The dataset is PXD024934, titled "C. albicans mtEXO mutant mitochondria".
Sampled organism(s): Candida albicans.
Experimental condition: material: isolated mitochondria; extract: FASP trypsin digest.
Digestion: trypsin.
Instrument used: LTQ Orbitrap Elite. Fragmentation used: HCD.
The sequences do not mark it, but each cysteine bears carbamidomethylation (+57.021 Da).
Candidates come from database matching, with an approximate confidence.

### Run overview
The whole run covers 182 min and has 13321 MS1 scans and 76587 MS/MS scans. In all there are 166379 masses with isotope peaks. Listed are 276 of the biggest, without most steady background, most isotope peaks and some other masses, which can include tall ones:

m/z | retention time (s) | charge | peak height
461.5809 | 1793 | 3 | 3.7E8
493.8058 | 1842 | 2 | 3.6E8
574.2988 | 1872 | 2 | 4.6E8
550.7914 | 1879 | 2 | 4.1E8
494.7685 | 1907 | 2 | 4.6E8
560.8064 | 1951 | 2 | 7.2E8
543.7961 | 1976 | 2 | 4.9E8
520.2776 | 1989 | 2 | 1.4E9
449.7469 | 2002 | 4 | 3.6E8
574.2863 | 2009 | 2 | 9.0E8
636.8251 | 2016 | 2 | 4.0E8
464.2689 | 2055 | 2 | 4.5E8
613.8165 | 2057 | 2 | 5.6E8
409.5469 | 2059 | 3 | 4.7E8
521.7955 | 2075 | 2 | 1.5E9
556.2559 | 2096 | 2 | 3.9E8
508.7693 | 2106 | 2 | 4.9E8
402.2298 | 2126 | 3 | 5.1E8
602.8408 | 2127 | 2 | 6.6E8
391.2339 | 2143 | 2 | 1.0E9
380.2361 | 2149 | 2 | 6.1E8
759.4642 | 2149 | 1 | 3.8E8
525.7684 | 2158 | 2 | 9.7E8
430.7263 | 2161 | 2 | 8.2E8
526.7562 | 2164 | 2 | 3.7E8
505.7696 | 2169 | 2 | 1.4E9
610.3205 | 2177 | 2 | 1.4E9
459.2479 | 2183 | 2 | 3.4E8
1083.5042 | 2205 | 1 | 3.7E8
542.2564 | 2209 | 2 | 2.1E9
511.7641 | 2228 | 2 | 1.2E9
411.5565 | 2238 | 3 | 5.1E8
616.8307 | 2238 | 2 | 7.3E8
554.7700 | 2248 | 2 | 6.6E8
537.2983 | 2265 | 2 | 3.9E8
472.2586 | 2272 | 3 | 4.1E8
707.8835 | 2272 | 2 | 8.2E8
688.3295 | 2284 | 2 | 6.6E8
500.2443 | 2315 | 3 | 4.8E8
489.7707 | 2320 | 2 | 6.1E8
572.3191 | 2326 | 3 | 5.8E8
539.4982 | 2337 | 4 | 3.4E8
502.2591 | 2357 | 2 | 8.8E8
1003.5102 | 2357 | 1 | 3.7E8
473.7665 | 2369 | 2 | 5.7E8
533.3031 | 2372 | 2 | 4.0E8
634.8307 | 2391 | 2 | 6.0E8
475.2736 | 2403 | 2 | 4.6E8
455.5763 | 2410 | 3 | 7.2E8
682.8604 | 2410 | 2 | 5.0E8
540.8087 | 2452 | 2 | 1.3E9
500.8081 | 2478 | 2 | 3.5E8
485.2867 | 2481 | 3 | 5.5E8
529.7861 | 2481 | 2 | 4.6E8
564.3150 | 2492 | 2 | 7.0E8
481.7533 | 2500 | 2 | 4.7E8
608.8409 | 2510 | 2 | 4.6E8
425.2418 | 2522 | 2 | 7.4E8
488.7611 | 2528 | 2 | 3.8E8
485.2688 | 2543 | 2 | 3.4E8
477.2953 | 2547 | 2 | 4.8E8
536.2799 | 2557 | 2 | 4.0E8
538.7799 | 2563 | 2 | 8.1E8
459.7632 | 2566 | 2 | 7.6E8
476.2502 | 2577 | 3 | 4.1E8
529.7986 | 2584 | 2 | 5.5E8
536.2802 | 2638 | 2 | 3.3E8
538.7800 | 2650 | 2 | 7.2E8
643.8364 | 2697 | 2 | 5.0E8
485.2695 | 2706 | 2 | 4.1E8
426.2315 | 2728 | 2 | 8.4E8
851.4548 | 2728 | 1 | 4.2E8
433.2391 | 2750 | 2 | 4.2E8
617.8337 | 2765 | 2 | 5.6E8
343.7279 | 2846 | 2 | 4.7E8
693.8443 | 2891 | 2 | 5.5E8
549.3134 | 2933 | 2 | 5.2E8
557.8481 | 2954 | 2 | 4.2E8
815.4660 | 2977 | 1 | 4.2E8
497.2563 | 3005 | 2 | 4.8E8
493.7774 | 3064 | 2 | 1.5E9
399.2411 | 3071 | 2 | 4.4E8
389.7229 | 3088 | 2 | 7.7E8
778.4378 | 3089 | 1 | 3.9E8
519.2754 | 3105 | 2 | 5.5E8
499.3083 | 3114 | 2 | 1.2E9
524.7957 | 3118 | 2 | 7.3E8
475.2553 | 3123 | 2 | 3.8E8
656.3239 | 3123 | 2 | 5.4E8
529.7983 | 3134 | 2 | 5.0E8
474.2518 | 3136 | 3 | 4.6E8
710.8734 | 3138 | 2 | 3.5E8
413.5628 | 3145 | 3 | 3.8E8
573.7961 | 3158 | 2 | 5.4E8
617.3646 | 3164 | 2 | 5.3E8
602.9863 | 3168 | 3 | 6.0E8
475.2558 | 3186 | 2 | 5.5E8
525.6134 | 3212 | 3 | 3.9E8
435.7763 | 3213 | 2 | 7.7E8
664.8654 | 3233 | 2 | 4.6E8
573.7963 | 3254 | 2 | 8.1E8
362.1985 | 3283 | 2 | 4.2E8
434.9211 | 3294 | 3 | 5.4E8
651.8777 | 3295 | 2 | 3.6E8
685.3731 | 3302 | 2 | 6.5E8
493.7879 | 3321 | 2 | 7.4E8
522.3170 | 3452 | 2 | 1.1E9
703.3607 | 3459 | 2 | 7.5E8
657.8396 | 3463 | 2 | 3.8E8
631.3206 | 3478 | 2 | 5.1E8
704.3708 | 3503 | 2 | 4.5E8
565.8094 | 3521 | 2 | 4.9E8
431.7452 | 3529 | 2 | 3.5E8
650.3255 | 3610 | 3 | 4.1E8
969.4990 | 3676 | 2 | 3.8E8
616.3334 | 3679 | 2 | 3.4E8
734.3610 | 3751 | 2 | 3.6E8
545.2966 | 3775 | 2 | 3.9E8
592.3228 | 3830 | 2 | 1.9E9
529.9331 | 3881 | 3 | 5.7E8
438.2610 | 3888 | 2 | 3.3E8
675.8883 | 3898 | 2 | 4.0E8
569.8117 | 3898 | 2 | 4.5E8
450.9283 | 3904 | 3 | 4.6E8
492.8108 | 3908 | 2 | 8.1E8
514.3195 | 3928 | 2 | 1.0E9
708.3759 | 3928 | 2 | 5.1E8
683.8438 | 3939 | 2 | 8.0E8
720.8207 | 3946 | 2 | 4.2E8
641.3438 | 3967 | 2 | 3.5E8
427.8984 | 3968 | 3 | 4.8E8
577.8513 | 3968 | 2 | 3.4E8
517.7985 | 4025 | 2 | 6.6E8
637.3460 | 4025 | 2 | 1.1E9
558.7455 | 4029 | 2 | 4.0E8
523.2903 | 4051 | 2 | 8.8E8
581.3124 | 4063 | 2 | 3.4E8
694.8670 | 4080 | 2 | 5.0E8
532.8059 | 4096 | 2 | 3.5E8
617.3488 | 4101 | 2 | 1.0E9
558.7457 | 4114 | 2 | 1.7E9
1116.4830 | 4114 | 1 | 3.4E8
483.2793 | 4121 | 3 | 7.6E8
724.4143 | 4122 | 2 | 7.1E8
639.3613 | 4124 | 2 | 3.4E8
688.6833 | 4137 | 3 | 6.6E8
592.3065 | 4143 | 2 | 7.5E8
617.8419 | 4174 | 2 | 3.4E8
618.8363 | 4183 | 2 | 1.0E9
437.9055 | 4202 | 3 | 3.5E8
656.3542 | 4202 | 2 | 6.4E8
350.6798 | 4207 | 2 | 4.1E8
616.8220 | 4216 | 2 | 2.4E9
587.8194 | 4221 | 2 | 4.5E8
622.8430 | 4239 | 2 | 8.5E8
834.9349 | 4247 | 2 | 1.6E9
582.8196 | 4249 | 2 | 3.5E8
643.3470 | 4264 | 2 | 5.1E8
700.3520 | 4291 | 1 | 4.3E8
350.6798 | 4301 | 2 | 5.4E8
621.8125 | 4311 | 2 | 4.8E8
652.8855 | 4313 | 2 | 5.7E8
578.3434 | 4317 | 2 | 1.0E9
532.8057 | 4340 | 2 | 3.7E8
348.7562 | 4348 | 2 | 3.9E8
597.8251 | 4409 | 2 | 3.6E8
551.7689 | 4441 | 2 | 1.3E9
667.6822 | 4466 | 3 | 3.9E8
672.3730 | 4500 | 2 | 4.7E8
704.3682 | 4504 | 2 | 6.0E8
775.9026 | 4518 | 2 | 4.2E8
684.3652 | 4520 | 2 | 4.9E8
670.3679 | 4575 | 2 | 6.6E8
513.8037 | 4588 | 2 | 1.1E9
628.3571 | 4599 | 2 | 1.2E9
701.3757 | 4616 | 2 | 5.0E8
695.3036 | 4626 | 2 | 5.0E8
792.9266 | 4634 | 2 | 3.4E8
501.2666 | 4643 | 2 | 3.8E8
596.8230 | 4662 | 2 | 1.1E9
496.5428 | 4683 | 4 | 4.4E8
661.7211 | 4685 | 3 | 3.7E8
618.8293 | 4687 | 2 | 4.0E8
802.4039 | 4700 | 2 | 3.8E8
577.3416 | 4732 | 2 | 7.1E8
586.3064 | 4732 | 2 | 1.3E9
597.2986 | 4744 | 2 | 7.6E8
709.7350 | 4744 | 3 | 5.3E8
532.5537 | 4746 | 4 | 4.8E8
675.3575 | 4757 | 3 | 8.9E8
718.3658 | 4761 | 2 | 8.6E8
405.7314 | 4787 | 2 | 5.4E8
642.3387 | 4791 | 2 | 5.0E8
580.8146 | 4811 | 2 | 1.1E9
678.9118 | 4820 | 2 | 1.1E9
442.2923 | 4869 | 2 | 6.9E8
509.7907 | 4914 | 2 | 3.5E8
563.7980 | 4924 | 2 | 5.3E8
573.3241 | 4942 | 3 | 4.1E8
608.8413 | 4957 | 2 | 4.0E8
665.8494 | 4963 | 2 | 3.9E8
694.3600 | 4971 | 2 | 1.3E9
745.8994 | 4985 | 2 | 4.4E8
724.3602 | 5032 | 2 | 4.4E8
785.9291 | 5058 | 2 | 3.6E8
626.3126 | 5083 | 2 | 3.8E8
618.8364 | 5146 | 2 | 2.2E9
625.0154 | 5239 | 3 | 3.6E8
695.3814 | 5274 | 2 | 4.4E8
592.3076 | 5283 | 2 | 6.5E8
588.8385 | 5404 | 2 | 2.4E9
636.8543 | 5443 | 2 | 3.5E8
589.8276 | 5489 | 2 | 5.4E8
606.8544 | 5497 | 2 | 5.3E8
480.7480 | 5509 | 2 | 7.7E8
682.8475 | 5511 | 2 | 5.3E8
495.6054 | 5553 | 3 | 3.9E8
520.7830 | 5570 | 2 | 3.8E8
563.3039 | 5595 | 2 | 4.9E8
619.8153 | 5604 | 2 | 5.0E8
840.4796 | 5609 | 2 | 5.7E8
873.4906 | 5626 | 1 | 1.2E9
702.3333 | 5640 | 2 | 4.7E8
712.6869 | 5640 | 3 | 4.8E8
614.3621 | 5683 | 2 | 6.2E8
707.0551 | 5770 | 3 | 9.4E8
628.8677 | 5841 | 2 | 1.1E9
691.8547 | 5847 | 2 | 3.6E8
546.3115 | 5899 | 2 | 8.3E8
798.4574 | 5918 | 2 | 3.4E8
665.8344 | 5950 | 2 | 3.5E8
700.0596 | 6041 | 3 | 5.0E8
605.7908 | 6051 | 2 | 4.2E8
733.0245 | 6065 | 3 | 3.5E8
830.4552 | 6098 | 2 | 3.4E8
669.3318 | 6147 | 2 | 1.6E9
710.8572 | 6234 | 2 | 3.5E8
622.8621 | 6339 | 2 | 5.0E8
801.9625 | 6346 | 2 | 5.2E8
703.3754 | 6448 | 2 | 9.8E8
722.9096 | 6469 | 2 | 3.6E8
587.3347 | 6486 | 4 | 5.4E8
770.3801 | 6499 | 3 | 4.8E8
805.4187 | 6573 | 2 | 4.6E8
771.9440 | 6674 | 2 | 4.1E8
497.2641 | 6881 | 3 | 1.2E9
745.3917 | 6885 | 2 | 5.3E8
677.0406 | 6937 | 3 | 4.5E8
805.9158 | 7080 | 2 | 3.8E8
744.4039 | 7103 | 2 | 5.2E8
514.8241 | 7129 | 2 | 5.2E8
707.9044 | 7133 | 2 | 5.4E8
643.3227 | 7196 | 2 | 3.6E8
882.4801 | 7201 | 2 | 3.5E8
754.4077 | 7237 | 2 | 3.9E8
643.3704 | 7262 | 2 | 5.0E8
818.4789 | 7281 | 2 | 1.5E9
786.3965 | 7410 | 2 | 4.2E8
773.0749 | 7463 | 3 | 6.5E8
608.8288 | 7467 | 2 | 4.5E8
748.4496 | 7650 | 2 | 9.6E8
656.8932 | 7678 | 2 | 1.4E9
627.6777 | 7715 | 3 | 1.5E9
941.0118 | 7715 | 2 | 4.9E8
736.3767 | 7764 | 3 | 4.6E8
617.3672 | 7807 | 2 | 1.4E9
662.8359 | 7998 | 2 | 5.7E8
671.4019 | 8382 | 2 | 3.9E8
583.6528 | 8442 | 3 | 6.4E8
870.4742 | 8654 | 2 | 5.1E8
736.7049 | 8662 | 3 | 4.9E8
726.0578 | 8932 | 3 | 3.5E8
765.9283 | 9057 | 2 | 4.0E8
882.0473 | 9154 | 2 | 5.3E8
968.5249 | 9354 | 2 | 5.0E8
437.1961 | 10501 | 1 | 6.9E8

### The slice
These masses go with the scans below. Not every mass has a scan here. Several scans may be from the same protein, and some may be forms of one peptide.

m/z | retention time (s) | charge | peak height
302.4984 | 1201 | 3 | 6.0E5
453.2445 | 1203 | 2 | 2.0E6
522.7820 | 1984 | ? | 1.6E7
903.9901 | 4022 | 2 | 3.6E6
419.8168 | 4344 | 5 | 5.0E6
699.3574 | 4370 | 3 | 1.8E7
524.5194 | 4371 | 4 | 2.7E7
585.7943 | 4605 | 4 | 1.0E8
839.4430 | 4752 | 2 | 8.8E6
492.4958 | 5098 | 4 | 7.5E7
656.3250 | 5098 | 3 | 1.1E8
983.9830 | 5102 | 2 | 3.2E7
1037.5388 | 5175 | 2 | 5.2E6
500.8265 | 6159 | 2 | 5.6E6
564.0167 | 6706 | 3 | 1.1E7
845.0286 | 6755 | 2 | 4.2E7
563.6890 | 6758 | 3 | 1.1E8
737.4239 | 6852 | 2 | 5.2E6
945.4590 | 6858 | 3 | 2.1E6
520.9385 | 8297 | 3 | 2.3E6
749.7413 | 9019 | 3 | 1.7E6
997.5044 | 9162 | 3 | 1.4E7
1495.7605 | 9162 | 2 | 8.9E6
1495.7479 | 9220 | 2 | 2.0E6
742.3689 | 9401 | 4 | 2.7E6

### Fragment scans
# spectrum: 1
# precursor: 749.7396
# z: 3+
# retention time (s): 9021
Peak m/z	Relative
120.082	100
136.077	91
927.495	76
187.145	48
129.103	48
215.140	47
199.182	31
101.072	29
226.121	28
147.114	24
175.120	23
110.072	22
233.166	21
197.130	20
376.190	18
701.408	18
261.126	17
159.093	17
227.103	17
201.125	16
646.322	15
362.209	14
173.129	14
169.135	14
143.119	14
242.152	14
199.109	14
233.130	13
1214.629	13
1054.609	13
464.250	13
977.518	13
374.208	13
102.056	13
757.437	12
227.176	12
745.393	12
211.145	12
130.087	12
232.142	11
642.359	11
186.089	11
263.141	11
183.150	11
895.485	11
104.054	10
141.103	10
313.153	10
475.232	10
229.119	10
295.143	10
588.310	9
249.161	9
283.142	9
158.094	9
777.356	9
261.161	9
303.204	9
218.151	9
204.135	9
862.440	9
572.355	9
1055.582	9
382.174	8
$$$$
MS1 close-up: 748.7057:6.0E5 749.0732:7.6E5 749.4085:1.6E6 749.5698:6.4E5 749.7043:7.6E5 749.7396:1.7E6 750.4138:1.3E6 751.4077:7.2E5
Ions assigned: 101.072 [Q immonium], 102.056 [E immonium], 120.082 [F immonium], 136.077 [Y immonium], 158.094 [y(1)-NH3], 173.129 [internal SL-CO], 175.120 [y(1)], 183.150 [internal LP-CO], 187.145 [a(2)], 197.130 [b(2)-H2O], 199.109 [internal PE-CO], 199.182 [internal LI-CO], 201.125 [internal SL], 211.145 [internal LP], 215.140 [b(2)], 226.121 [internal PQ], 227.103 [internal PE], 227.176 [internal LI], 232.142 [y(2)], 233.130 [internal PY-CO], 233.166 [internal LF-CO], 261.126 [internal PY], 261.161 [internal LF], 295.143 [internal PQS-H2O], 313.153 [internal PQS], 362.209 [b(3)], 374.208 [internal PYL], 464.250 [y(8)^2], 475.232 [y(4)], 588.310 [y(5)], 927.495 [y(8)]
First choice: TLFAPYLPQSSLPELINEGR picked at isotope +2
Confidence: 0.90
Other possibilities: nothing close
Protein: Virulence protein SSD1 (SSD1, Q5AK62)

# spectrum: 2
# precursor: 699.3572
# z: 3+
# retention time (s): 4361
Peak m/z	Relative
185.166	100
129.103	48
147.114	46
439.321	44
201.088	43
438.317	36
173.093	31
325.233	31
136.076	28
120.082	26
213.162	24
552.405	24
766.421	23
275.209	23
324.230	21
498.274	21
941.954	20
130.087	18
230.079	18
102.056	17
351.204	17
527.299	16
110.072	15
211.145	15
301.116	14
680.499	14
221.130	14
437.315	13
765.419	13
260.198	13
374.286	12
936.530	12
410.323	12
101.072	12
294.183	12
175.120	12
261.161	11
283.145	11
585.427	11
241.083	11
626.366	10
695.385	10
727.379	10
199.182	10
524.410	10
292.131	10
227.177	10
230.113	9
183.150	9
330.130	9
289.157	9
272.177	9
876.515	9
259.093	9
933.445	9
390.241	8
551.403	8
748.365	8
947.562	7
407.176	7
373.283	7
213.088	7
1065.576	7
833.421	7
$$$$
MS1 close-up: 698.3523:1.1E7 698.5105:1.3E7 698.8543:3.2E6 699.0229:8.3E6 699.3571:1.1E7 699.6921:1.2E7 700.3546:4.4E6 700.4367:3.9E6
Ions assigned: 102.056 [E immonium], 110.072 [H immonium], 120.082 [F immonium], 129.103 [y(1)-H2O], 130.087 [y(1)-NH3], 147.114 [y(1)], 185.166 [a(2)], 213.162 [b(2)], 275.209 [y(2)], 301.116 [internal DNA], 390.241 [y(3)], 527.299 [y(4)], 626.366 [y(5)], 727.379 [y(12)^2], 876.515 [y(7)], 933.445 [y(16)-NH3^2], 941.954 [y(16)^2], 947.562 [y(8)]
First choice: VIDNAETEEFAHLVHDKK picked at isotope +1
Confidence: 0.90
Other possibilities: nothing close
Protein: Long-chain fatty acid-CoA ligase (FAA4, A0A1D8PU56)

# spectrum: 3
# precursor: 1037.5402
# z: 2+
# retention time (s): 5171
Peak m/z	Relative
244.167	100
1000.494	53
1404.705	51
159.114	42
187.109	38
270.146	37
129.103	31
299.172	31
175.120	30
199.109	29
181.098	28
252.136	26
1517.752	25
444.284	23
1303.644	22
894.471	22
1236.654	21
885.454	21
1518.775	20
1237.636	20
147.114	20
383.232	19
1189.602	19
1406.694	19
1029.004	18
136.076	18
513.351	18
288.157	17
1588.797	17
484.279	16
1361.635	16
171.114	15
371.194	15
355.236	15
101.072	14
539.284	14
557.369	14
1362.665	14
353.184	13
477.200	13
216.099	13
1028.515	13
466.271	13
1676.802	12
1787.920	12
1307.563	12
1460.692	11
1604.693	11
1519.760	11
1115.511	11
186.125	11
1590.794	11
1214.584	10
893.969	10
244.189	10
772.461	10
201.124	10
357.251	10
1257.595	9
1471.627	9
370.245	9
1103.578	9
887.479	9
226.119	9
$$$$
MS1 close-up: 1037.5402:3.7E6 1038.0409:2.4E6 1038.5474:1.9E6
Ions assigned: 129.103 [y(1)-H2O], 147.114 [y(1)], 159.114 [a(2)], 171.114 [internal TP-CO], 181.098 [internal TP-H2O], 187.109 [b(2)], 199.109 [internal TP], 201.124 [internal VT], 216.099 [internal TN], 244.167 [y(2)], 270.146 [b(3)-H2O], 288.157 [b(3)], 357.251 [y(3)], 371.194 [internal TPTA], 383.232 [internal PTAL], 444.284 [y(4)], 484.279 [internal PTALT], 539.284 [b(6)-H2O], 557.369 [y(5)], 772.461 [y(7)], 887.479 [y(8)], 893.969 [y(17)^2], 894.471 [y(17)^2 iso1], 1189.602 [y(11)], 1303.644 [y(12)], 1404.705 [y(13)]
First choice: SVTPTALTNSNTDTNISLPK
Confidence: 0.99
Other possibilities: nothing close
Protein: Carboxymuconolactone decarboxylase-like domain-containing protein (CAALFM_C111950WA, Q5A3K0)
Probably co-isolated: IANVSQVFVDPDCDKPIR [z=2] - 175.120 [y(1)], 299.172 [b(3)], 513.351 [y(4)], 1000.494 [y(8)], 1214.584 [y(10)]

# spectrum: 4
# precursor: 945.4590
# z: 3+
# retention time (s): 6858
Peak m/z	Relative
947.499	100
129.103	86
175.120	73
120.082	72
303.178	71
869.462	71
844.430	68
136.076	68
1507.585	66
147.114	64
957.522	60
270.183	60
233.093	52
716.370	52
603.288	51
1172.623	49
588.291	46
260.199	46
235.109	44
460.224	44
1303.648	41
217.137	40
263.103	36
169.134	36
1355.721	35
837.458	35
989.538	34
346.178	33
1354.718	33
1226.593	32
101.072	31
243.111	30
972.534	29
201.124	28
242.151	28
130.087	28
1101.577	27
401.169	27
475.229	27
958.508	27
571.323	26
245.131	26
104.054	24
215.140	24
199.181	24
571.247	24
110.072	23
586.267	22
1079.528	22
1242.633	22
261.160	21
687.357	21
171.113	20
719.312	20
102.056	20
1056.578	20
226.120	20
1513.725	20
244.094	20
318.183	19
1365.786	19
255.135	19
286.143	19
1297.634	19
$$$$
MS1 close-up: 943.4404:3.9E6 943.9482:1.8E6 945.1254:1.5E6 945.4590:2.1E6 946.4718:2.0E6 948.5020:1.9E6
Ions assigned: 101.072 [Q immonium], 102.056 [E immonium], 120.082 [F immonium], 175.120 [y(1)], 235.109 [a(2)], 263.103 [b(2)], 286.143 [internal GEV], 303.178 [y(2)], 475.229 [y(4)], 586.267 [y(5)-NH3], 603.288 [y(5)], 716.370 [y(6)], 844.430 [y(7)], 957.522 [y(8)], 1056.578 [y(9)], 1242.633 [y(11)], 1355.721 [y(12)]
First choice: DFACNGNIVKDDELGEVIQLQGDQR picked at isotope +1
Confidence: 0.80
Other possibilities: DFACN(deam)GNIVKDDELGEVIQLQGDQR (0.05)
Protein: Translation initiation factor eIF1 (SUI1, Q59LQ6)

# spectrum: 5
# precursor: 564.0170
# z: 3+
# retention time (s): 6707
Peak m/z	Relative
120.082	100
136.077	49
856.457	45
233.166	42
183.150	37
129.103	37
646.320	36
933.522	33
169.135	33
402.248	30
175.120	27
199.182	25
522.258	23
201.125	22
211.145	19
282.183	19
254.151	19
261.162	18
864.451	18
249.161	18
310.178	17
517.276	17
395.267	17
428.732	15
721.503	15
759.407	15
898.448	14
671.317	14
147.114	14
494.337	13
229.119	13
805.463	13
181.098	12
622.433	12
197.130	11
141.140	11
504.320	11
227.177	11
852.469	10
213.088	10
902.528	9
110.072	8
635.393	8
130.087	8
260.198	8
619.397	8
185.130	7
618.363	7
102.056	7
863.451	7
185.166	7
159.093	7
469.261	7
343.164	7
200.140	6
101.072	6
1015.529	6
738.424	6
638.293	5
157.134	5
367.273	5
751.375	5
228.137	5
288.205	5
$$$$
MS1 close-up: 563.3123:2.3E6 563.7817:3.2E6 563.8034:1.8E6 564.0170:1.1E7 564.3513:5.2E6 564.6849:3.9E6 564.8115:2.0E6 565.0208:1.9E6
Ions assigned: 102.056 [E immonium], 175.120 [y(1)], 211.145 [b(2)-NH3], 282.183 [internal PIA], 288.205 [y(2)], 343.164 [internal N(deam)NL], 395.267 [internal PIAI], 402.248 [y(3)], 428.732 [y(7)^2], 494.337 [internal PIAIV], 517.276 [y(4)], 618.363 [y(11)-NH3^2], 622.433 [b(6)], 646.320 [y(5)], 721.503 [b(7)], 759.407 [y(6)], 856.457 [y(7)]
First choice: VKPIAIVLPIEN(deam)NLR
Confidence: 0.95
Other possibilities: nothing close
Protein: Long-chain fatty acid-CoA ligase (FAA4, A0A1D8PU56)

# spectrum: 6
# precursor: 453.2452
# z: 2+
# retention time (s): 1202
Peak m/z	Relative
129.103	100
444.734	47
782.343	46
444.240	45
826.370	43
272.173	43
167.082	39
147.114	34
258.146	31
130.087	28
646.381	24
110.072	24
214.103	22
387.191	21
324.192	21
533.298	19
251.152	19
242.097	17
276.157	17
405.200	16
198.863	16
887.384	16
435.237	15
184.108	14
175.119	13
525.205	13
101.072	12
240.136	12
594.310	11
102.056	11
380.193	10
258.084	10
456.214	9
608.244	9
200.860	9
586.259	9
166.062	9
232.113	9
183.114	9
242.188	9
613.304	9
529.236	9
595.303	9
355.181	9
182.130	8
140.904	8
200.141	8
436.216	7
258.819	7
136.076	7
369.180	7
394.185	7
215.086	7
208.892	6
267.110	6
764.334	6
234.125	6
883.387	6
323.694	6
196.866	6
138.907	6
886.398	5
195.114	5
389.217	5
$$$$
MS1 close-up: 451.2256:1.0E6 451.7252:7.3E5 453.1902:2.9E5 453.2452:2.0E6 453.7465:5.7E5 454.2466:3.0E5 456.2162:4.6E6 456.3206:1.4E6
Ions assigned: 101.072 [a(1)], 102.056 [E immonium], 129.103 [y(1)-H2O], 130.087 [y(1)-NH3], 147.114 [y(1)], 232.113 [a(2)], 242.097 [b(2)-H2O], 258.146 [y(2)-H2O], 276.157 [y(2)], 323.694 [y(5)^2], 355.181 [b(3)-H2O], 380.193 [b(6)^2], 387.191 [y(3)-H2O], 389.217 [y(6)^2], 405.200 [y(3)], 444.240 [p-H2O^2], 444.734 [p-NH3^2], 533.298 [y(4)], 613.304 [b(5)-NH3], 646.381 [y(5)]
First choice: QMLKEEK
Confidence: 0.99
Other possibilities: nothing close
Protein: Long-chain fatty acid-CoA ligase (FAA4, A0A1D8PU56)

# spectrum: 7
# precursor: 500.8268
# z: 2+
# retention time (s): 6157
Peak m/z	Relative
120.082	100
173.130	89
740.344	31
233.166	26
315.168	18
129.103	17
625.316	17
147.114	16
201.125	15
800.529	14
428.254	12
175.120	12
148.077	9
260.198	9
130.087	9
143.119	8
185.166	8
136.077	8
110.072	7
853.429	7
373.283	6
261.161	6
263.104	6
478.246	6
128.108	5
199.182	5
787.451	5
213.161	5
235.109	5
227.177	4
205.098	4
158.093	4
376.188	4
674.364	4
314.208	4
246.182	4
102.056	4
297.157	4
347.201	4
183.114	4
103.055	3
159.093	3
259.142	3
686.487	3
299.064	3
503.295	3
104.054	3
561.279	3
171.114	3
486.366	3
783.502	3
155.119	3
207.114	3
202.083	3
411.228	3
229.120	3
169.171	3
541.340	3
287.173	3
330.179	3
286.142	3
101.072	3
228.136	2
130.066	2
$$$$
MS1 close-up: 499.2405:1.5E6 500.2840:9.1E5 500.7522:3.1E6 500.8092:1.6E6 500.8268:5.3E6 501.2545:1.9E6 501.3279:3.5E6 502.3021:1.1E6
Ions assigned: 129.103 [y(1)-H2O], 130.087 [y(1)-NH3], 147.114 [y(1)], 173.130 [a(2)], 183.114 [b(2)-H2O], 201.125 [b(2)], 260.198 [y(2)], 287.173 [a(3)], 297.157 [b(3)-H2O], 314.208 [internal SLL], 315.168 [b(3)], 373.283 [y(3)], 428.254 [internal INSL], 486.366 [y(4)], 686.487 [y(6)], 783.502 [y(7)-NH3], 800.529 [y(7)]
First choice: SINSLLILK
Confidence: 0.98
Other possibilities: nothing close
Protein: Carboxymuconolactone decarboxylase-like domain-containing protein (CAALFM_C111950WA, Q5A3K0)
Probably co-isolated: FLDFMATR [z=2] - 175.120 [y(1)], 261.161 [b(2)], 376.188 [b(3)], 478.246 [y(4)], 625.316 [y(5)], 740.344 [y(6)], 853.429 [y(7)]

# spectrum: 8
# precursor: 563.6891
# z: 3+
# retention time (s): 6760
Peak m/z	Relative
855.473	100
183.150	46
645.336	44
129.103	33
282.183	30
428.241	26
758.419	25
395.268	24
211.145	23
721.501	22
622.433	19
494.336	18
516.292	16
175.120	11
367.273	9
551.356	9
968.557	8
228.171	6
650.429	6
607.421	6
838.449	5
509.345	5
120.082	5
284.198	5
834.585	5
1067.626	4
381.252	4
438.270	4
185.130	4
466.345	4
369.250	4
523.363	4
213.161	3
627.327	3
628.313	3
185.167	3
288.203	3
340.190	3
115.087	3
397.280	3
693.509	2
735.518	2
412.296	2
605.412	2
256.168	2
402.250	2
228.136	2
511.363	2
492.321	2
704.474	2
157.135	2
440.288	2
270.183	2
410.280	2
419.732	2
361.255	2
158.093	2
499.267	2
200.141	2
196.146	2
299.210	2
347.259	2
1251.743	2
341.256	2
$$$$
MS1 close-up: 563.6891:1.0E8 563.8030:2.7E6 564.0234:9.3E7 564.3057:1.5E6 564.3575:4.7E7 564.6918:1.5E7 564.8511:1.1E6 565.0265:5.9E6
Compared with scan 5, the neutral mass is about 0.98 Da lighter. Shared peaks include scan 5's b(6), b(7), y(1), y(2) and y(3). Moved by the same mass, divided by the ion's charge: that scan's y(4) to 516.292, y(5) to 645.336, y(6) to 758.419, y(7) to 855.473, y(7)^2 to 428.241.
Ions assigned: 157.135 [internal IA-CO], 158.093 [y(1)-NH3], 175.120 [y(1)], 185.130 [internal IA], 185.167 [internal IV-CO], 200.141 [internal NL-CO], 211.145 [b(2)-NH3], 213.161 [internal IV], 228.136 [internal NL], 228.171 [b(2)], 282.183 [internal PIA], 284.198 [internal AIV], 288.203 [y(2)], 340.190 [internal PIE], 361.255 [b(7)^2], 395.268 [internal PIAI], 397.280 [internal IAIV], 402.250 [y(3)], 410.280 [internal KPIA], 428.241 [y(7)^2], 492.321 [b(5)-NH3], 494.336 [internal PIAIV], 499.267 [y(4)-NH3], 509.345 [b(5)], 516.292 [y(4)], 607.421 [internal PIAIVL], 622.433 [b(6)], 627.327 [y(5)-H2O], 628.313 [y(5)-NH3], 645.336 [y(5)], 693.509 [a(7)], 704.474 [b(7)-NH3], 721.501 [b(7)], 758.419 [y(6)], 834.585 [b(8)], 838.449 [y(7)-NH3], 855.473 [y(7)], 968.557 [y(8)], 1067.626 [y(9)], 1251.743 [y(11)]
First choice: VKPIAIVLPIENNLR
Confidence: 0.98
Other possibilities: nothing close
Protein: Long-chain fatty acid-CoA ligase (FAA4, A0A1D8PU56)

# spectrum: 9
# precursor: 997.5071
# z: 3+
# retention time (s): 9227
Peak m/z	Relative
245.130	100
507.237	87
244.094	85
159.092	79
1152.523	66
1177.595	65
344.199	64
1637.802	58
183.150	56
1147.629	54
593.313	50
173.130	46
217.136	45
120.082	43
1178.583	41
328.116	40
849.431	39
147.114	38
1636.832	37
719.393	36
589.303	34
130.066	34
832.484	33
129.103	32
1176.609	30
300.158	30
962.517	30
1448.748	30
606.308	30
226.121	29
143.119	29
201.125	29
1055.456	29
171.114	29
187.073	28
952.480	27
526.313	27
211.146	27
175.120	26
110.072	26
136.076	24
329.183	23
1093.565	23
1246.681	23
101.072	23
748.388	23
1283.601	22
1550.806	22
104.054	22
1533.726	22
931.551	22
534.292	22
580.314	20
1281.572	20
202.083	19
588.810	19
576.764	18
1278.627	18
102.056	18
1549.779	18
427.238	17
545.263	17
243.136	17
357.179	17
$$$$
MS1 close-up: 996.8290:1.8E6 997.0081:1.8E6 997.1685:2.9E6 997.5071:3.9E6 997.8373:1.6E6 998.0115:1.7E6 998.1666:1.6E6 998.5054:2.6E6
Ions assigned: 101.072 [Q immonium], 102.056 [E immonium], 120.082 [F immonium], 129.103 [y(1)-H2O], 143.119 [a(2)], 147.114 [y(1)], 159.092 [W immonium], 171.114 [b(2)], 300.158 [b(3)], 329.183 [y(3)-NH3], 534.292 [y(5)], 589.303 [y(11)^2], 952.480 [y(9)], 1177.595 [y(11)]
First choice: GIELLQNVVLSDDEWTPQN(deam)GFVTSAQK picked at isotope +1
Confidence: 0.35
Other possibilities: nothing close
Protein: Long-chain fatty acid-CoA ligase (FAA4, A0A1D8PU56), if the peptide is right

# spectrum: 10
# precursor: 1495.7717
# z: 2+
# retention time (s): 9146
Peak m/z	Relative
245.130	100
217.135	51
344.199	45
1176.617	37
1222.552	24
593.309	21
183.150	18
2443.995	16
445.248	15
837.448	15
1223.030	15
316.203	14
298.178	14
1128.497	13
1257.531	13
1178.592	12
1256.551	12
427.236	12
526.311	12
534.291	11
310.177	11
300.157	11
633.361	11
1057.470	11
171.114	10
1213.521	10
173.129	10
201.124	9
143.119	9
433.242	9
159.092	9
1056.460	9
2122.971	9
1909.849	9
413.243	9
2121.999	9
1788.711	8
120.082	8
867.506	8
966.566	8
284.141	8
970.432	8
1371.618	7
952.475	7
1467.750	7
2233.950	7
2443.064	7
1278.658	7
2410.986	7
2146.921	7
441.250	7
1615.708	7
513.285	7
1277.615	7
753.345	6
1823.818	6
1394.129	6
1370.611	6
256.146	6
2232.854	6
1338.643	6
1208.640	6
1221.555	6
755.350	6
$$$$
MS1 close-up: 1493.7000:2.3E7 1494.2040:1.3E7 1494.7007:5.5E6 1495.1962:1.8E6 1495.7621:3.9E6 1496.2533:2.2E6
Ions assigned: 120.082 [F immonium], 143.119 [a(2)], 159.092 [W immonium], 171.114 [b(2)], 300.157 [b(3)], 413.243 [b(4)], 433.242 [y(4)], 441.250 [internal QNVV], 534.291 [y(5)], 633.361 [y(6)], 837.448 [y(8)], 867.506 [b(8)], 966.566 [b(9)], 1176.617 [y(11)], 1909.849 [y(17)], 2121.999 [y(19)]
First choice: GIELLQNVVLSDDEWTPQNGFVTSAQK picked at isotope +2
Confidence: 0.80
Other possibilities: GIELLQNVVLSDDEWTPQN(deam)GFVTSAQK picked at isotope +1 (0.10)
Protein: Long-chain fatty acid-CoA ligase (FAA4, A0A1D8PU56)

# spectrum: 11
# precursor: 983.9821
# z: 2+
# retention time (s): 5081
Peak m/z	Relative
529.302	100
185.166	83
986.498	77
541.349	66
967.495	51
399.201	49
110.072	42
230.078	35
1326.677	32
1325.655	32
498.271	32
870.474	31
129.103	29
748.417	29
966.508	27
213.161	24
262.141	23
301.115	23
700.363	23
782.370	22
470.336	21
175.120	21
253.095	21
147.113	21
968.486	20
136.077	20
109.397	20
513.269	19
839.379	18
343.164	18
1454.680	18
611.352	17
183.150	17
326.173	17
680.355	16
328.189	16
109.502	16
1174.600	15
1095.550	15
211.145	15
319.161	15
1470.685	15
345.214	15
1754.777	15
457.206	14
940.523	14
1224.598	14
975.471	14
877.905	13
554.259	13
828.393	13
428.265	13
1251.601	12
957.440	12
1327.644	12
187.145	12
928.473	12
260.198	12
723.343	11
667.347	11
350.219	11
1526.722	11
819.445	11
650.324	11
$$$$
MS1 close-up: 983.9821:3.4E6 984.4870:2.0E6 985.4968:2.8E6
Ions assigned: 110.072 [H immonium], 129.103 [y(1)-H2O], 147.113 [y(1)], 185.166 [a(2)], 213.161 [b(2)], 262.141 [y(2)], 301.115 [internal DNA], 328.189 [b(3)], 343.164 [internal IDN], 350.219 [internal HLV], 399.201 [y(3)], 498.271 [y(4)], 513.269 [b(5)], 611.352 [y(5)], 748.417 [y(6)], 819.445 [y(7)], 877.905 [y(15)^2], 966.508 [y(8)], 975.471 [p-NH3^2], 1095.550 [y(9)], 1224.598 [y(10)], 1325.655 [y(11)], 1454.680 [y(12)], 1754.777 [y(15)]
First choice: VIDNAETEEFAHLVHDK
Confidence: 0.99
Other possibilities: nothing close
Protein: Long-chain fatty acid-CoA ligase (FAA4, A0A1D8PU56)

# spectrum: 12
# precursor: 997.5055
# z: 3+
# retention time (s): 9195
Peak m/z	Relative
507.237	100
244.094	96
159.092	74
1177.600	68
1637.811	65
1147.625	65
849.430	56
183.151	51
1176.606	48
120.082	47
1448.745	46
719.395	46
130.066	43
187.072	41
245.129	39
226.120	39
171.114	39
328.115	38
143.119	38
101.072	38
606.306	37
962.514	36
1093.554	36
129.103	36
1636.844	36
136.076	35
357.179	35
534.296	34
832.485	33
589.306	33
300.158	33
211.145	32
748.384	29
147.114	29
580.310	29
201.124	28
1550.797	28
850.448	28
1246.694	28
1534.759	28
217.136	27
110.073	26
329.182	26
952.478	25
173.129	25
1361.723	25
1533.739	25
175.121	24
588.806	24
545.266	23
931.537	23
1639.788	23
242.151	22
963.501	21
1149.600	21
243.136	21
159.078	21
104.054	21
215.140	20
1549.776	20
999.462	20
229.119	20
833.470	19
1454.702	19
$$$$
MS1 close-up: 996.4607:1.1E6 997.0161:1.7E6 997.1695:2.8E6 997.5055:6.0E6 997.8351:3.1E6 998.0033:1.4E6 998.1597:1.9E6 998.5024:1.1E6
Ions assigned: 101.072 [Q immonium], 120.082 [F immonium], 129.103 [y(1)-H2O], 143.119 [a(2)], 147.114 [y(1)], 159.092 [W immonium], 171.114 [b(2)], 300.158 [b(3)], 329.182 [y(3)-NH3], 534.296 [y(5)], 589.306 [y(11)^2], 952.478 [y(9)], 1177.600 [y(11)]
First choice: GIELLQNVVLSDDEWTPQN(deam)GFVTSAQK picked at isotope +1
Confidence: 0.35
Other possibilities: nothing close
Protein: Long-chain fatty acid-CoA ligase (FAA4, A0A1D8PU56), if the peptide is right

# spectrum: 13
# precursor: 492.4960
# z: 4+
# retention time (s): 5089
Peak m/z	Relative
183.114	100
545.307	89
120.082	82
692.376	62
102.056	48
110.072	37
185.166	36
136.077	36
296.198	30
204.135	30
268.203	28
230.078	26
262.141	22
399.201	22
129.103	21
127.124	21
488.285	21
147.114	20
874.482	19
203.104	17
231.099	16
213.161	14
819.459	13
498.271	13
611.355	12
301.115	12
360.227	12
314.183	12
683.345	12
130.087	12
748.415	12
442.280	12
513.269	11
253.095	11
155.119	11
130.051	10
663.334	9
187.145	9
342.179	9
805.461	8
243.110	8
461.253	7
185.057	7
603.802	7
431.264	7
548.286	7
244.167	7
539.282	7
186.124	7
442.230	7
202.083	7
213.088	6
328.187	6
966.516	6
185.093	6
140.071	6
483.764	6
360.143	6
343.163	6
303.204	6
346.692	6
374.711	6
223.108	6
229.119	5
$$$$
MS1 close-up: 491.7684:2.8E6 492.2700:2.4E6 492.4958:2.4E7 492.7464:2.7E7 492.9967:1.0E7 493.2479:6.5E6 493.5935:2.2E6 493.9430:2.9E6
Same neutral mass as scan 11, in a different charge state and at about the same time. Shared peaks include that scan's y(1), y(2), y(3), y(4), y(5), y(6), y(7) and y(8).
Ions assigned: 102.056 [E immonium], 110.072 [H immonium], 120.082 [F immonium], 129.103 [y(1)-H2O], 130.087 [y(1)-NH3], 147.114 [y(1)], 185.166 [a(2)], 213.161 [b(2)], 262.141 [y(2)], 301.115 [internal DNA], 328.187 [b(3)], 343.163 [internal IDN], 360.143 [internal ETE], 374.711 [y(6)^2], 399.201 [y(3)], 442.230 [b(4)], 483.764 [y(8)^2], 498.271 [y(4)], 513.269 [b(5)], 539.282 [y(9)-H2O^2], 548.286 [y(9)^2], 603.802 [y(10)-H2O^2], 611.355 [y(5)], 663.334 [y(11)^2], 748.415 [y(6)], 819.459 [y(7)], 966.516 [y(8)]
First choice: VIDNAETEEFAHLVHDK
Confidence: 0.99
Other possibilities: nothing close
Protein: Long-chain fatty acid-CoA ligase (FAA4, A0A1D8PU56)

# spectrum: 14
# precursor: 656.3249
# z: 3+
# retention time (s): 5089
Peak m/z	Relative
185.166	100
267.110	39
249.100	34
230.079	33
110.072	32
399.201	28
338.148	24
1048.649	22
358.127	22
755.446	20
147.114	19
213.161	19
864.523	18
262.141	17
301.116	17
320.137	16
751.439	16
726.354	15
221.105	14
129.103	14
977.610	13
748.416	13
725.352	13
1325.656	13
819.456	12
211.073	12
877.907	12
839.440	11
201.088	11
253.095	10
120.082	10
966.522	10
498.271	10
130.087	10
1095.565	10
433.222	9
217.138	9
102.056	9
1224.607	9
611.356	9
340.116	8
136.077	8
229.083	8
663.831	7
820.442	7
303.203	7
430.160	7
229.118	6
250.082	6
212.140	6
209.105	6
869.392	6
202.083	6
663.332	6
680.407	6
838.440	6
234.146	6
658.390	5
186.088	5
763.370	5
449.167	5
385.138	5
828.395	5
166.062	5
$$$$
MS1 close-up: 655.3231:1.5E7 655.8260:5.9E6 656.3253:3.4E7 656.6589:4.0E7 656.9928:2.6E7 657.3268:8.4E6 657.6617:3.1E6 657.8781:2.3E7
Same neutral mass as scan 13, at another charge and at about the same time. The peaks in common include scan 13's y(2), y(3), y(4), y(5), y(6), y(7), y(8) and y(11)^2.
Ions assigned: 102.056 [E immonium], 110.072 [H immonium], 120.082 [F immonium], 129.103 [y(1)-H2O], 130.087 [y(1)-NH3], 147.114 [y(1)], 185.166 [a(2)], 186.088 [internal NA], 201.088 [internal AE], 202.083 [internal DN-CO], 209.105 [internal AH], 213.161 [b(2)], 229.118 [internal ID], 230.079 [internal DN], 253.095 [internal HD], 262.141 [y(2)], 301.116 [internal DNA], 399.201 [y(3)], 430.160 [internal DNAE], 498.271 [y(4)], 611.356 [y(5)], 663.332 [y(11)^2], 663.831 [y(11)^2 iso1], 725.352 [b(7)-H2O], 726.354 [b(13)-H2O^2], 748.416 [y(6)], 763.370 [y(13)^2], 819.456 [y(7)], 869.392 [y(15)-NH3^2], 877.907 [y(15)^2], 966.522 [y(8)], 1095.565 [y(9)], 1224.607 [y(10)], 1325.656 [y(11)]
First choice: VIDNAETEEFAHLVHDK
Confidence: 0.99
Other possibilities: nothing close
Protein: Long-chain fatty acid-CoA ligase (FAA4, A0A1D8PU56)

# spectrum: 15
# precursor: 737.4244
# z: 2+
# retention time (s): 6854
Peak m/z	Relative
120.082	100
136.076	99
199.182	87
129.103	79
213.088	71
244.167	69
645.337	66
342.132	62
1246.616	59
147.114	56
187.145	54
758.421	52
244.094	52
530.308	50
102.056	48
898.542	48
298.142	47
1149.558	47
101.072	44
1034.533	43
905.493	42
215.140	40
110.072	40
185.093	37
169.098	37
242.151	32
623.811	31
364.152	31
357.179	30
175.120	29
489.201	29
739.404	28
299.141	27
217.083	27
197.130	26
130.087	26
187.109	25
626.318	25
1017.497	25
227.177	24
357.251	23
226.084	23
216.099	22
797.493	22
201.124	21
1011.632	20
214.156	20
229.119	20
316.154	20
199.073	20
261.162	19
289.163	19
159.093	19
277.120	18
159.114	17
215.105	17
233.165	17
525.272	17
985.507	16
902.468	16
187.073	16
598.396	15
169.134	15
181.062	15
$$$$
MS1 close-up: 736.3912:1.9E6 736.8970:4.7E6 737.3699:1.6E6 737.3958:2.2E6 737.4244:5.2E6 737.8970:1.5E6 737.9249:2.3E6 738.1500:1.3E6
Ions assigned: 101.072 [Q immonium], 102.056 [E immonium], 120.082 [F immonium], 129.103 [y(1)-H2O], 130.087 [y(1)-NH3], 147.114 [y(1)], 159.114 [a(2)], 169.098 [b(2)-H2O], 187.109 [b(2)], 244.167 [y(2)], 298.142 [b(3)-H2O], 316.154 [b(3)], 357.251 [y(3)], 364.152 [internal SEF], 598.396 [y(5)], 797.493 [y(7)], 898.542 [y(8)], 1011.632 [y(9)]
First choice: VSEFLTAQLQLPK
Confidence: 0.99
Other possibilities: nothing close
Protein: Translation initiation factor eIF1 (SUI1, Q59LQ6)
Probably co-isolated: LIPDEFIDQINR [z=2] - 175.120 [y(1)], 227.177 [b(2)], 289.163 [y(2)], 530.308 [y(4)], 645.337 [y(5)], 758.421 [y(6)], 905.493 [y(7)], 1034.533 [y(8)], 1149.558 [y(9)], 1246.616 [y(10)]

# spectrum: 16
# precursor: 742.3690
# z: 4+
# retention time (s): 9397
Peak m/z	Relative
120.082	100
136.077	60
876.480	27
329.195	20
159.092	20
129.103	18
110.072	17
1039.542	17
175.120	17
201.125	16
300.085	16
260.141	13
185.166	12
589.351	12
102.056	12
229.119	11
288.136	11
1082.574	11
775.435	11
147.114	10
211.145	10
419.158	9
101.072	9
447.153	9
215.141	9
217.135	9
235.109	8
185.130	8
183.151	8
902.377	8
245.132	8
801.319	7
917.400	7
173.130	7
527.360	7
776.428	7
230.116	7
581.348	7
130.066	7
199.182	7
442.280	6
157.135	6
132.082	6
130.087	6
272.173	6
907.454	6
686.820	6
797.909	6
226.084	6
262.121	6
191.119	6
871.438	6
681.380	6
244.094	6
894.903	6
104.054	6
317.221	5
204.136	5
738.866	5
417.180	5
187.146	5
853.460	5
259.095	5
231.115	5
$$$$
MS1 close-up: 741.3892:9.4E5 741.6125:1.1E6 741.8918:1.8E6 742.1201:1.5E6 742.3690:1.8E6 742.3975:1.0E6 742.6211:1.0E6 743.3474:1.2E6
Ions assigned: no assignments
First choice: not identified

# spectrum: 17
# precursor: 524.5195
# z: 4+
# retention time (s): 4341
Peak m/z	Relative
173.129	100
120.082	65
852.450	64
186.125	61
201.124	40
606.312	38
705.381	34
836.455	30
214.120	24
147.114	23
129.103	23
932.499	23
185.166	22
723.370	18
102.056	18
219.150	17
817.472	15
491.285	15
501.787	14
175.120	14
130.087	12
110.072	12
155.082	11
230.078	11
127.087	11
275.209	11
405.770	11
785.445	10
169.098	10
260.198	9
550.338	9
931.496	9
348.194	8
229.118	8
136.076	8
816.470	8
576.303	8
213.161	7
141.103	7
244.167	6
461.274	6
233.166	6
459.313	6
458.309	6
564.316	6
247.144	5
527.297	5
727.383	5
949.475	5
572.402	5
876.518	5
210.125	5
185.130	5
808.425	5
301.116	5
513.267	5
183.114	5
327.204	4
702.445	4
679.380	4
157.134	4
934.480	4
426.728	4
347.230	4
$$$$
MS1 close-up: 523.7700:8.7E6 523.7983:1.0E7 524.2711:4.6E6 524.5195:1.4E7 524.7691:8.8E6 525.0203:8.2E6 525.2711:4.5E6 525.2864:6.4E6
Compared with scan 13, the neutral mass is about 128.09 Da heavier. Recurring here: that scan's b(2), b(5) and y(1). Shifted by that mass, divided by the ion's charge: that scan's y(3) to 527.297 (y(4) here), y(6) to 876.518 (y(7) here), y(11)^2 to 727.383 (y(12)^2 here).
Ions assigned: 102.056 [E immonium], 110.072 [H immonium], 120.082 [F immonium], 129.103 [y(1)-H2O], 130.087 [y(1)-NH3], 147.114 [y(1)], 185.166 [a(2)], 213.161 [b(2)], 275.209 [y(2)], 513.267 [b(5)], 527.297 [y(4)], 727.383 [y(12)^2], 876.518 [y(7)]
First choice: VIDNAETEEFAHLVHDKK
Confidence: 0.90
Other possibilities: nothing close
Protein: Long-chain fatty acid-CoA ligase (FAA4, A0A1D8PU56)

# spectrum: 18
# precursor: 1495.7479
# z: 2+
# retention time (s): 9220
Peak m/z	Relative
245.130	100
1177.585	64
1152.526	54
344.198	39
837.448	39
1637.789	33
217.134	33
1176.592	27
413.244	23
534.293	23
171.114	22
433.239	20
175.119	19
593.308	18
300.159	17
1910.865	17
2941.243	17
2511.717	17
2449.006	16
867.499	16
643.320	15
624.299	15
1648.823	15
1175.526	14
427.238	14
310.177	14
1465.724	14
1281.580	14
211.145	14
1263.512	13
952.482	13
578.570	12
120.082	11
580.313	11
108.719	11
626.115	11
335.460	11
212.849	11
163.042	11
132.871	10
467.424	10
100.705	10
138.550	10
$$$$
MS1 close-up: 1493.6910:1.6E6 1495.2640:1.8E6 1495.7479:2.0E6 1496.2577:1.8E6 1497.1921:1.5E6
Ions assigned: 120.082 [F immonium], 171.114 [b(2)], 300.159 [b(3)], 413.244 [b(4)], 433.239 [y(4)], 534.293 [y(5)], 837.448 [y(8)], 867.499 [b(8)], 952.482 [y(9)], 1177.585 [y(11)], 1910.865 [y(17)]
First choice: GIELLQNVVLSDDEWTPQN(deam)GFVTSAQK picked at isotope +1
Confidence: 0.90
Other possibilities: nothing close
Protein: Long-chain fatty acid-CoA ligase (FAA4, A0A1D8PU56)

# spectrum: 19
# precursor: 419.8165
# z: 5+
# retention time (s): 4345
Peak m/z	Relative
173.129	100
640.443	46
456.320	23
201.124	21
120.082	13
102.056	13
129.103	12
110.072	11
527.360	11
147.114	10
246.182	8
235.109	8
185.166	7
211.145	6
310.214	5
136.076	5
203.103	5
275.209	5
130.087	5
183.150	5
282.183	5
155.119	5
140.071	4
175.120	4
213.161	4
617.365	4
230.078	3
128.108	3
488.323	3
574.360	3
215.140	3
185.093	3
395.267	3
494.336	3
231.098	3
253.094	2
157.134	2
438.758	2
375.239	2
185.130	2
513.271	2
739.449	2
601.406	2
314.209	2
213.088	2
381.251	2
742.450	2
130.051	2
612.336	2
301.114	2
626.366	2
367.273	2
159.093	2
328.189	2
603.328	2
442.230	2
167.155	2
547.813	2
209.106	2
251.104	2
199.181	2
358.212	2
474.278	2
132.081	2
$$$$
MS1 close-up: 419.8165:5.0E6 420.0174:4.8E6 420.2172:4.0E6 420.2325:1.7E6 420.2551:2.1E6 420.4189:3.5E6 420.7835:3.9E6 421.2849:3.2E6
The same neutral mass as scan 17, at another charge and at about the same time. The peaks in common include that scan's b(2), b(5), y(1) and y(2).
Ions assigned: 102.056 [E immonium], 110.072 [H immonium], 120.082 [F immonium], 129.103 [y(1)-H2O], 130.087 [y(1)-NH3], 147.114 [y(1)], 185.166 [a(2)], 213.161 [b(2)], 275.209 [y(2)], 328.189 [b(3)], 438.758 [y(7)^2], 442.230 [b(4)], 474.278 [y(8)^2], 513.271 [b(5)], 547.813 [y(9)^2], 603.328 [y(10)-H2O^2], 612.336 [y(10)^2], 626.366 [y(5)], 739.449 [y(6)]
First choice: VIDNAETEEFAHLVHDKK
Confidence: 0.99
Other possibilities: nothing close
Protein: Long-chain fatty acid-CoA ligase (FAA4, A0A1D8PU56)

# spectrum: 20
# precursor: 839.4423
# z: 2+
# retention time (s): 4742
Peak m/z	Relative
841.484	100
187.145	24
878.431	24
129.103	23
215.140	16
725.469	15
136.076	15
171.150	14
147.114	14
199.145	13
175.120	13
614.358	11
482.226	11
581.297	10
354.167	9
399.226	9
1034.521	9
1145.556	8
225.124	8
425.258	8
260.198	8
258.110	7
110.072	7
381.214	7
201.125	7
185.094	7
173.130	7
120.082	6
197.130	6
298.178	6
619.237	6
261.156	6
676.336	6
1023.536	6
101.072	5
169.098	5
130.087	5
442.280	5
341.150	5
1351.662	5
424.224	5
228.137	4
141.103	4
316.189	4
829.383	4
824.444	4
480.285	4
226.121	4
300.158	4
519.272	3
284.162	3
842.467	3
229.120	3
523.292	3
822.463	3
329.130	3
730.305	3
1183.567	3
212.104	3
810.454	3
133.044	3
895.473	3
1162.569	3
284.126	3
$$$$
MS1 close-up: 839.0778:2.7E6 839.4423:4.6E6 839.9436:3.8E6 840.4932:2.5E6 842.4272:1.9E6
Ions assigned: 101.072 [Q immonium], 129.103 [y(1)-H2O], 130.087 [y(1)-NH3], 136.076 [Y immonium], 147.114 [y(1)], 187.145 [a(2)], 197.130 [b(2)-H2O], 215.140 [b(2)], 260.198 [y(2)], 298.178 [b(3)-H2O], 316.189 [b(3)], 341.150 [internal PNE], 399.226 [b(4)-H2O], 619.237 [internal PNEYD], 878.431 [y(7)], 1034.521 [y(9)], 1145.556 [y(10)-NH3]
First choice: TLTTVQGVPNEYDLK
Confidence: 0.99
Other possibilities: nothing close
Protein: Translation initiation factor eIF1 (SUI1, Q59LQ6)
Probably co-isolated: VVEPACGAAMAVVYNK [z=2] - 199.145 [b(2)], 261.156 [y(2)], 424.224 [y(3)], 523.292 [y(4)], 824.444 [y(7)], 895.473 [y(8)], 1023.536 [y(10)], 1183.567 [y(11)], 1351.662 [y(13)]

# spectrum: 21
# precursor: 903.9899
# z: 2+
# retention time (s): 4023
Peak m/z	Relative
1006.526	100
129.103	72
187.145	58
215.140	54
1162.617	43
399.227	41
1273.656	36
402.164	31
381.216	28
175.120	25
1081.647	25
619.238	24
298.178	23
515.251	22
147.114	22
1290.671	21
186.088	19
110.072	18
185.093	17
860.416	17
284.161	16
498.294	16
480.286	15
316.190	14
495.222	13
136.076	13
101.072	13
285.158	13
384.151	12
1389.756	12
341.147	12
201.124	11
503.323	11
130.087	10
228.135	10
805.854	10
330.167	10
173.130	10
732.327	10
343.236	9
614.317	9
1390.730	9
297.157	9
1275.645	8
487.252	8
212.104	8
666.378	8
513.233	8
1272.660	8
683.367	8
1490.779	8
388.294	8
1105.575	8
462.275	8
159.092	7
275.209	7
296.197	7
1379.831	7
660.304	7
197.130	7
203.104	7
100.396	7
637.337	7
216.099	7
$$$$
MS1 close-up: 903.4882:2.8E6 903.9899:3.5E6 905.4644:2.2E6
Ions assigned: 101.072 [Q immonium], 129.103 [y(1)-H2O], 130.087 [y(1)-NH3], 136.076 [Y immonium], 147.114 [y(1)], 173.130 [internal TV-CO], 185.093 [internal TT-H2O], 186.088 [internal QG], 187.145 [a(2)], 197.130 [b(2)-H2O], 201.124 [internal TV], 203.104 [internal TT], 212.104 [internal PN], 215.140 [b(2)], 228.135 [internal VQ], 275.209 [y(2)], 285.158 [internal VQG], 298.178 [b(3)-H2O], 316.190 [b(3)], 341.147 [internal PNE], 388.294 [y(3)], 399.227 [b(4)-H2O], 498.294 [b(5)-H2O], 503.323 [y(4)], 619.238 [internal PNEYD], 637.337 [y(11)-NH3^2], 666.378 [y(5)], 683.367 [b(7)-H2O], 732.327 [internal PNEYDL], 1006.526 [y(8)], 1105.575 [y(9)], 1162.617 [y(10)], 1272.660 [y(11)-H2O], 1273.656 [y(11)-NH3], 1290.671 [y(11)], 1389.756 [y(12)], 1490.779 [y(13)]
First choice: TLTTVQGVPNEYDLKK picked at isotope +1
Confidence: 0.99
Other possibilities: nothing close
Protein: Translation initiation factor eIF1 (SUI1, Q59LQ6)

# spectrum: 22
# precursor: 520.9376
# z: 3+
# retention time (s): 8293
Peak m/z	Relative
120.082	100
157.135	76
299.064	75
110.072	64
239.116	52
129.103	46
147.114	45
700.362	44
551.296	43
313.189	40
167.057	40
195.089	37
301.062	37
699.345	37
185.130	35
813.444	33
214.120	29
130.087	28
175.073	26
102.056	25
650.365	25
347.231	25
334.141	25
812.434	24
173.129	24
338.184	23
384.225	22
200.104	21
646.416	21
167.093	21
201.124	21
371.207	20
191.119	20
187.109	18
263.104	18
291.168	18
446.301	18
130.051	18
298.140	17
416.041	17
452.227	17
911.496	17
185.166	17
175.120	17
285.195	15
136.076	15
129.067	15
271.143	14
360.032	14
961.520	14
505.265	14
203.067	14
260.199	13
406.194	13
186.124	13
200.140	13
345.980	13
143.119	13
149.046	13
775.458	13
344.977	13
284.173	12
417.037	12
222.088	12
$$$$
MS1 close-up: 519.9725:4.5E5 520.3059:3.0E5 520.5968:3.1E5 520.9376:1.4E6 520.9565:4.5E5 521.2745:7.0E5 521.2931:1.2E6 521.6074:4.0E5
Ions assigned: 102.056 [E immonium], 110.072 [H immonium], 120.082 [F immonium], 129.103 [y(1)-H2O], 130.087 [y(1)-NH3], 147.114 [y(1)], 175.073 [a(2)], 203.067 [b(2)], 284.173 [y(2)], 298.140 [b(3)-H2O], 334.141 [internal AFD], 371.207 [y(3)], 505.265 [y(9)-H2O^2], 700.362 [y(6)], 813.444 [y(7)]
First choice: DSLAFDVISEISHK
Confidence: 0.90
Other possibilities: nothing close
Protein: Virulence protein SSD1 (SSD1, Q5AK62)
Probably co-isolated: THVNVVVIGHVDSGK [z=3] - 239.116 [b(2)], 291.168 [y(3)], 338.184 [b(3)], 406.194 [y(4)], 452.227 [b(4)], 551.296 [b(5)], 650.365 [b(6)], 699.345 [y(7)], 812.434 [y(8)], 911.496 [y(9)]

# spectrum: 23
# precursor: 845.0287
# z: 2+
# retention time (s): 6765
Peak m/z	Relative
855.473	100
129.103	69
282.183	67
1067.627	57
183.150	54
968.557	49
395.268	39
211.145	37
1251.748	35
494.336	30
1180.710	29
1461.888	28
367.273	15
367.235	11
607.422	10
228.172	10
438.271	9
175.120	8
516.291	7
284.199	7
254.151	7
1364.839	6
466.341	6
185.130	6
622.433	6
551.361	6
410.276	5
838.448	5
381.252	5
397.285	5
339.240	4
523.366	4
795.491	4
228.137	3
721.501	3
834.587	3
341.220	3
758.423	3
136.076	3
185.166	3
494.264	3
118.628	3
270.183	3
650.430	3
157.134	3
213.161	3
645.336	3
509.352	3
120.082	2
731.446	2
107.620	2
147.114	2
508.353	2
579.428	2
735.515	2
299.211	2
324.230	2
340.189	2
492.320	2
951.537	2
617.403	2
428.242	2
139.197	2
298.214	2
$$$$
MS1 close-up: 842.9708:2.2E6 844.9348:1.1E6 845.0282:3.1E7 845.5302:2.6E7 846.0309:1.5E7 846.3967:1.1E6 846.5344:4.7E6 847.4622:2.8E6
Same neutral mass as scan 8, in a different charge state and at about the same time. The peaks in common include that scan's y(4), y(5), y(6), y(7), y(7)^2, y(8), y(9) and y(11).
Ions assigned: 157.134 [internal IA-CO], 175.120 [y(1)], 185.130 [internal IA], 185.166 [internal IV-CO], 211.145 [b(2)-NH3], 213.161 [internal IV], 228.137 [internal NL], 228.172 [b(2)], 282.183 [internal PIA], 284.199 [internal AIV], 298.214 [internal IAI], 324.230 [internal LPI], 339.240 [internal KPI], 340.189 [internal PIE], 395.268 [internal PIAI], 397.285 [internal IAIV], 410.276 [internal KPIA], 428.242 [y(7)^2], 492.320 [b(5)-NH3], 494.336 [internal PIAIV], 509.352 [b(5)], 516.291 [y(4)], 607.422 [internal PIAIVL], 622.433 [b(6)], 645.336 [y(5)], 721.501 [b(7)], 731.446 [y(13)^2], 758.423 [y(6)], 795.491 [y(14)^2], 834.587 [b(8)], 838.448 [y(7)-NH3], 855.473 [y(7)], 951.537 [y(8)-NH3], 968.557 [y(8)], 1067.627 [y(9)], 1180.710 [y(10)], 1251.748 [y(11)], 1364.839 [y(12)], 1461.888 [y(13)]
First choice: VKPIAIVLPIENNLR
Confidence: 0.99
Other possibilities: nothing close
Protein: Long-chain fatty acid-CoA ligase (FAA4, A0A1D8PU56)

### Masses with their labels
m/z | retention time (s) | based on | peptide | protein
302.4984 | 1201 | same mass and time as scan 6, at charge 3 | QMLKEEK | FAA4
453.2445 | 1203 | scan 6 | QMLKEEK | FAA4
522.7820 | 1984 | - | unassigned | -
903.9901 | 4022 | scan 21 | TLTTVQGVPNEYDLKK picked at isotope +1 | SUI1
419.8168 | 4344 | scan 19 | VIDNAETEEFAHLVHDKK | FAA4
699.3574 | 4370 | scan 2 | VIDNAETEEFAHLVHDKK picked at isotope +1 | FAA4
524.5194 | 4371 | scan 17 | VIDNAETEEFAHLVHDKK | FAA4
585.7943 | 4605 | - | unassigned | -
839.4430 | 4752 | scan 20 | TLTTVQGVPNEYDLK | SUI1
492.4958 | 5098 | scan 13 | VIDNAETEEFAHLVHDK | FAA4
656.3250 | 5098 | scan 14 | VIDNAETEEFAHLVHDK | FAA4
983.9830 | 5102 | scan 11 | VIDNAETEEFAHLVHDK | FAA4
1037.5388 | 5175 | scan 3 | SVTPTALTNSNTDTNISLPK | Carboxymuconolactone decarboxylase-like domain-containing protein (Q5A3K0)
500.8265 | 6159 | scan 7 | SINSLLILK | Carboxymuconolactone decarboxylase-like domain-containing protein (Q5A3K0)
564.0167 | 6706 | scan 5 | VKPIAIVLPIEN(deam)NLR | FAA4
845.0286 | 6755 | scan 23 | VKPIAIVLPIENNLR | FAA4
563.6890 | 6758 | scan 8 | VKPIAIVLPIENNLR | FAA4
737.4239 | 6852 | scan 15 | VSEFLTAQLQLPK | SUI1
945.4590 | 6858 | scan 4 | DFACNGNIVKDDELGEVIQLQGDQR picked at isotope +1 (uncertain) | SUI1
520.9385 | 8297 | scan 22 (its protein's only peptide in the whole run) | DSLAFDVISEISHK | SSD1 (rests on one peptide)
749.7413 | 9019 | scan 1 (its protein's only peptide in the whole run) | TLFAPYLPQSSLPELINEGR picked at isotope +2 | SSD1 (rests on one peptide)
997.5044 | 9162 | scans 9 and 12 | GIELLQNVVLSDDEWTPQN(deam)GFVTSAQK picked at isotope +1 (only a guess) | FAA4, if the peptide is right
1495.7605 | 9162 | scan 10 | GIELLQNVVLSDDEWTPQNGFVTSAQK picked at isotope +2 (uncertain) | FAA4
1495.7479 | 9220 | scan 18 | GIELLQNVVLSDDEWTPQN(deam)GFVTSAQK picked at isotope +1 | FAA4
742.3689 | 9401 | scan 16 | unassigned | -

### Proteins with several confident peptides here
- Scans 1 and 22: 2 peptides of Virulence protein SSD1 (SSD1, Q5AK62). These scans cover residues 334-353 and 862-875 of its 1274 residues.
- Scans 2, 5, 6, 8, 10, 11, 13, 14, 17, 18, 19 and 23: 5 peptides of Long-chain fatty acid-CoA ligase (FAA4, A0A1D8PU56). These scans cover residues 591-630 and 650-676 of its 696 residues. Scans 9 and 12 may belong here too.
- Scans 3 and 7: 2 peptides of Carboxymuconolactone decarboxylase-like domain-containing protein (CAALFM_C111950WA, Q5A3K0). These scans cover residues 153-181 of its 340 residues.
- Scans 4, 15, 20 and 21: 4 peptides of Translation initiation factor eIF1 (SUI1, Q59LQ6). These scans cover residues 39-54, 62-86 and 89-101 of its 109 residues.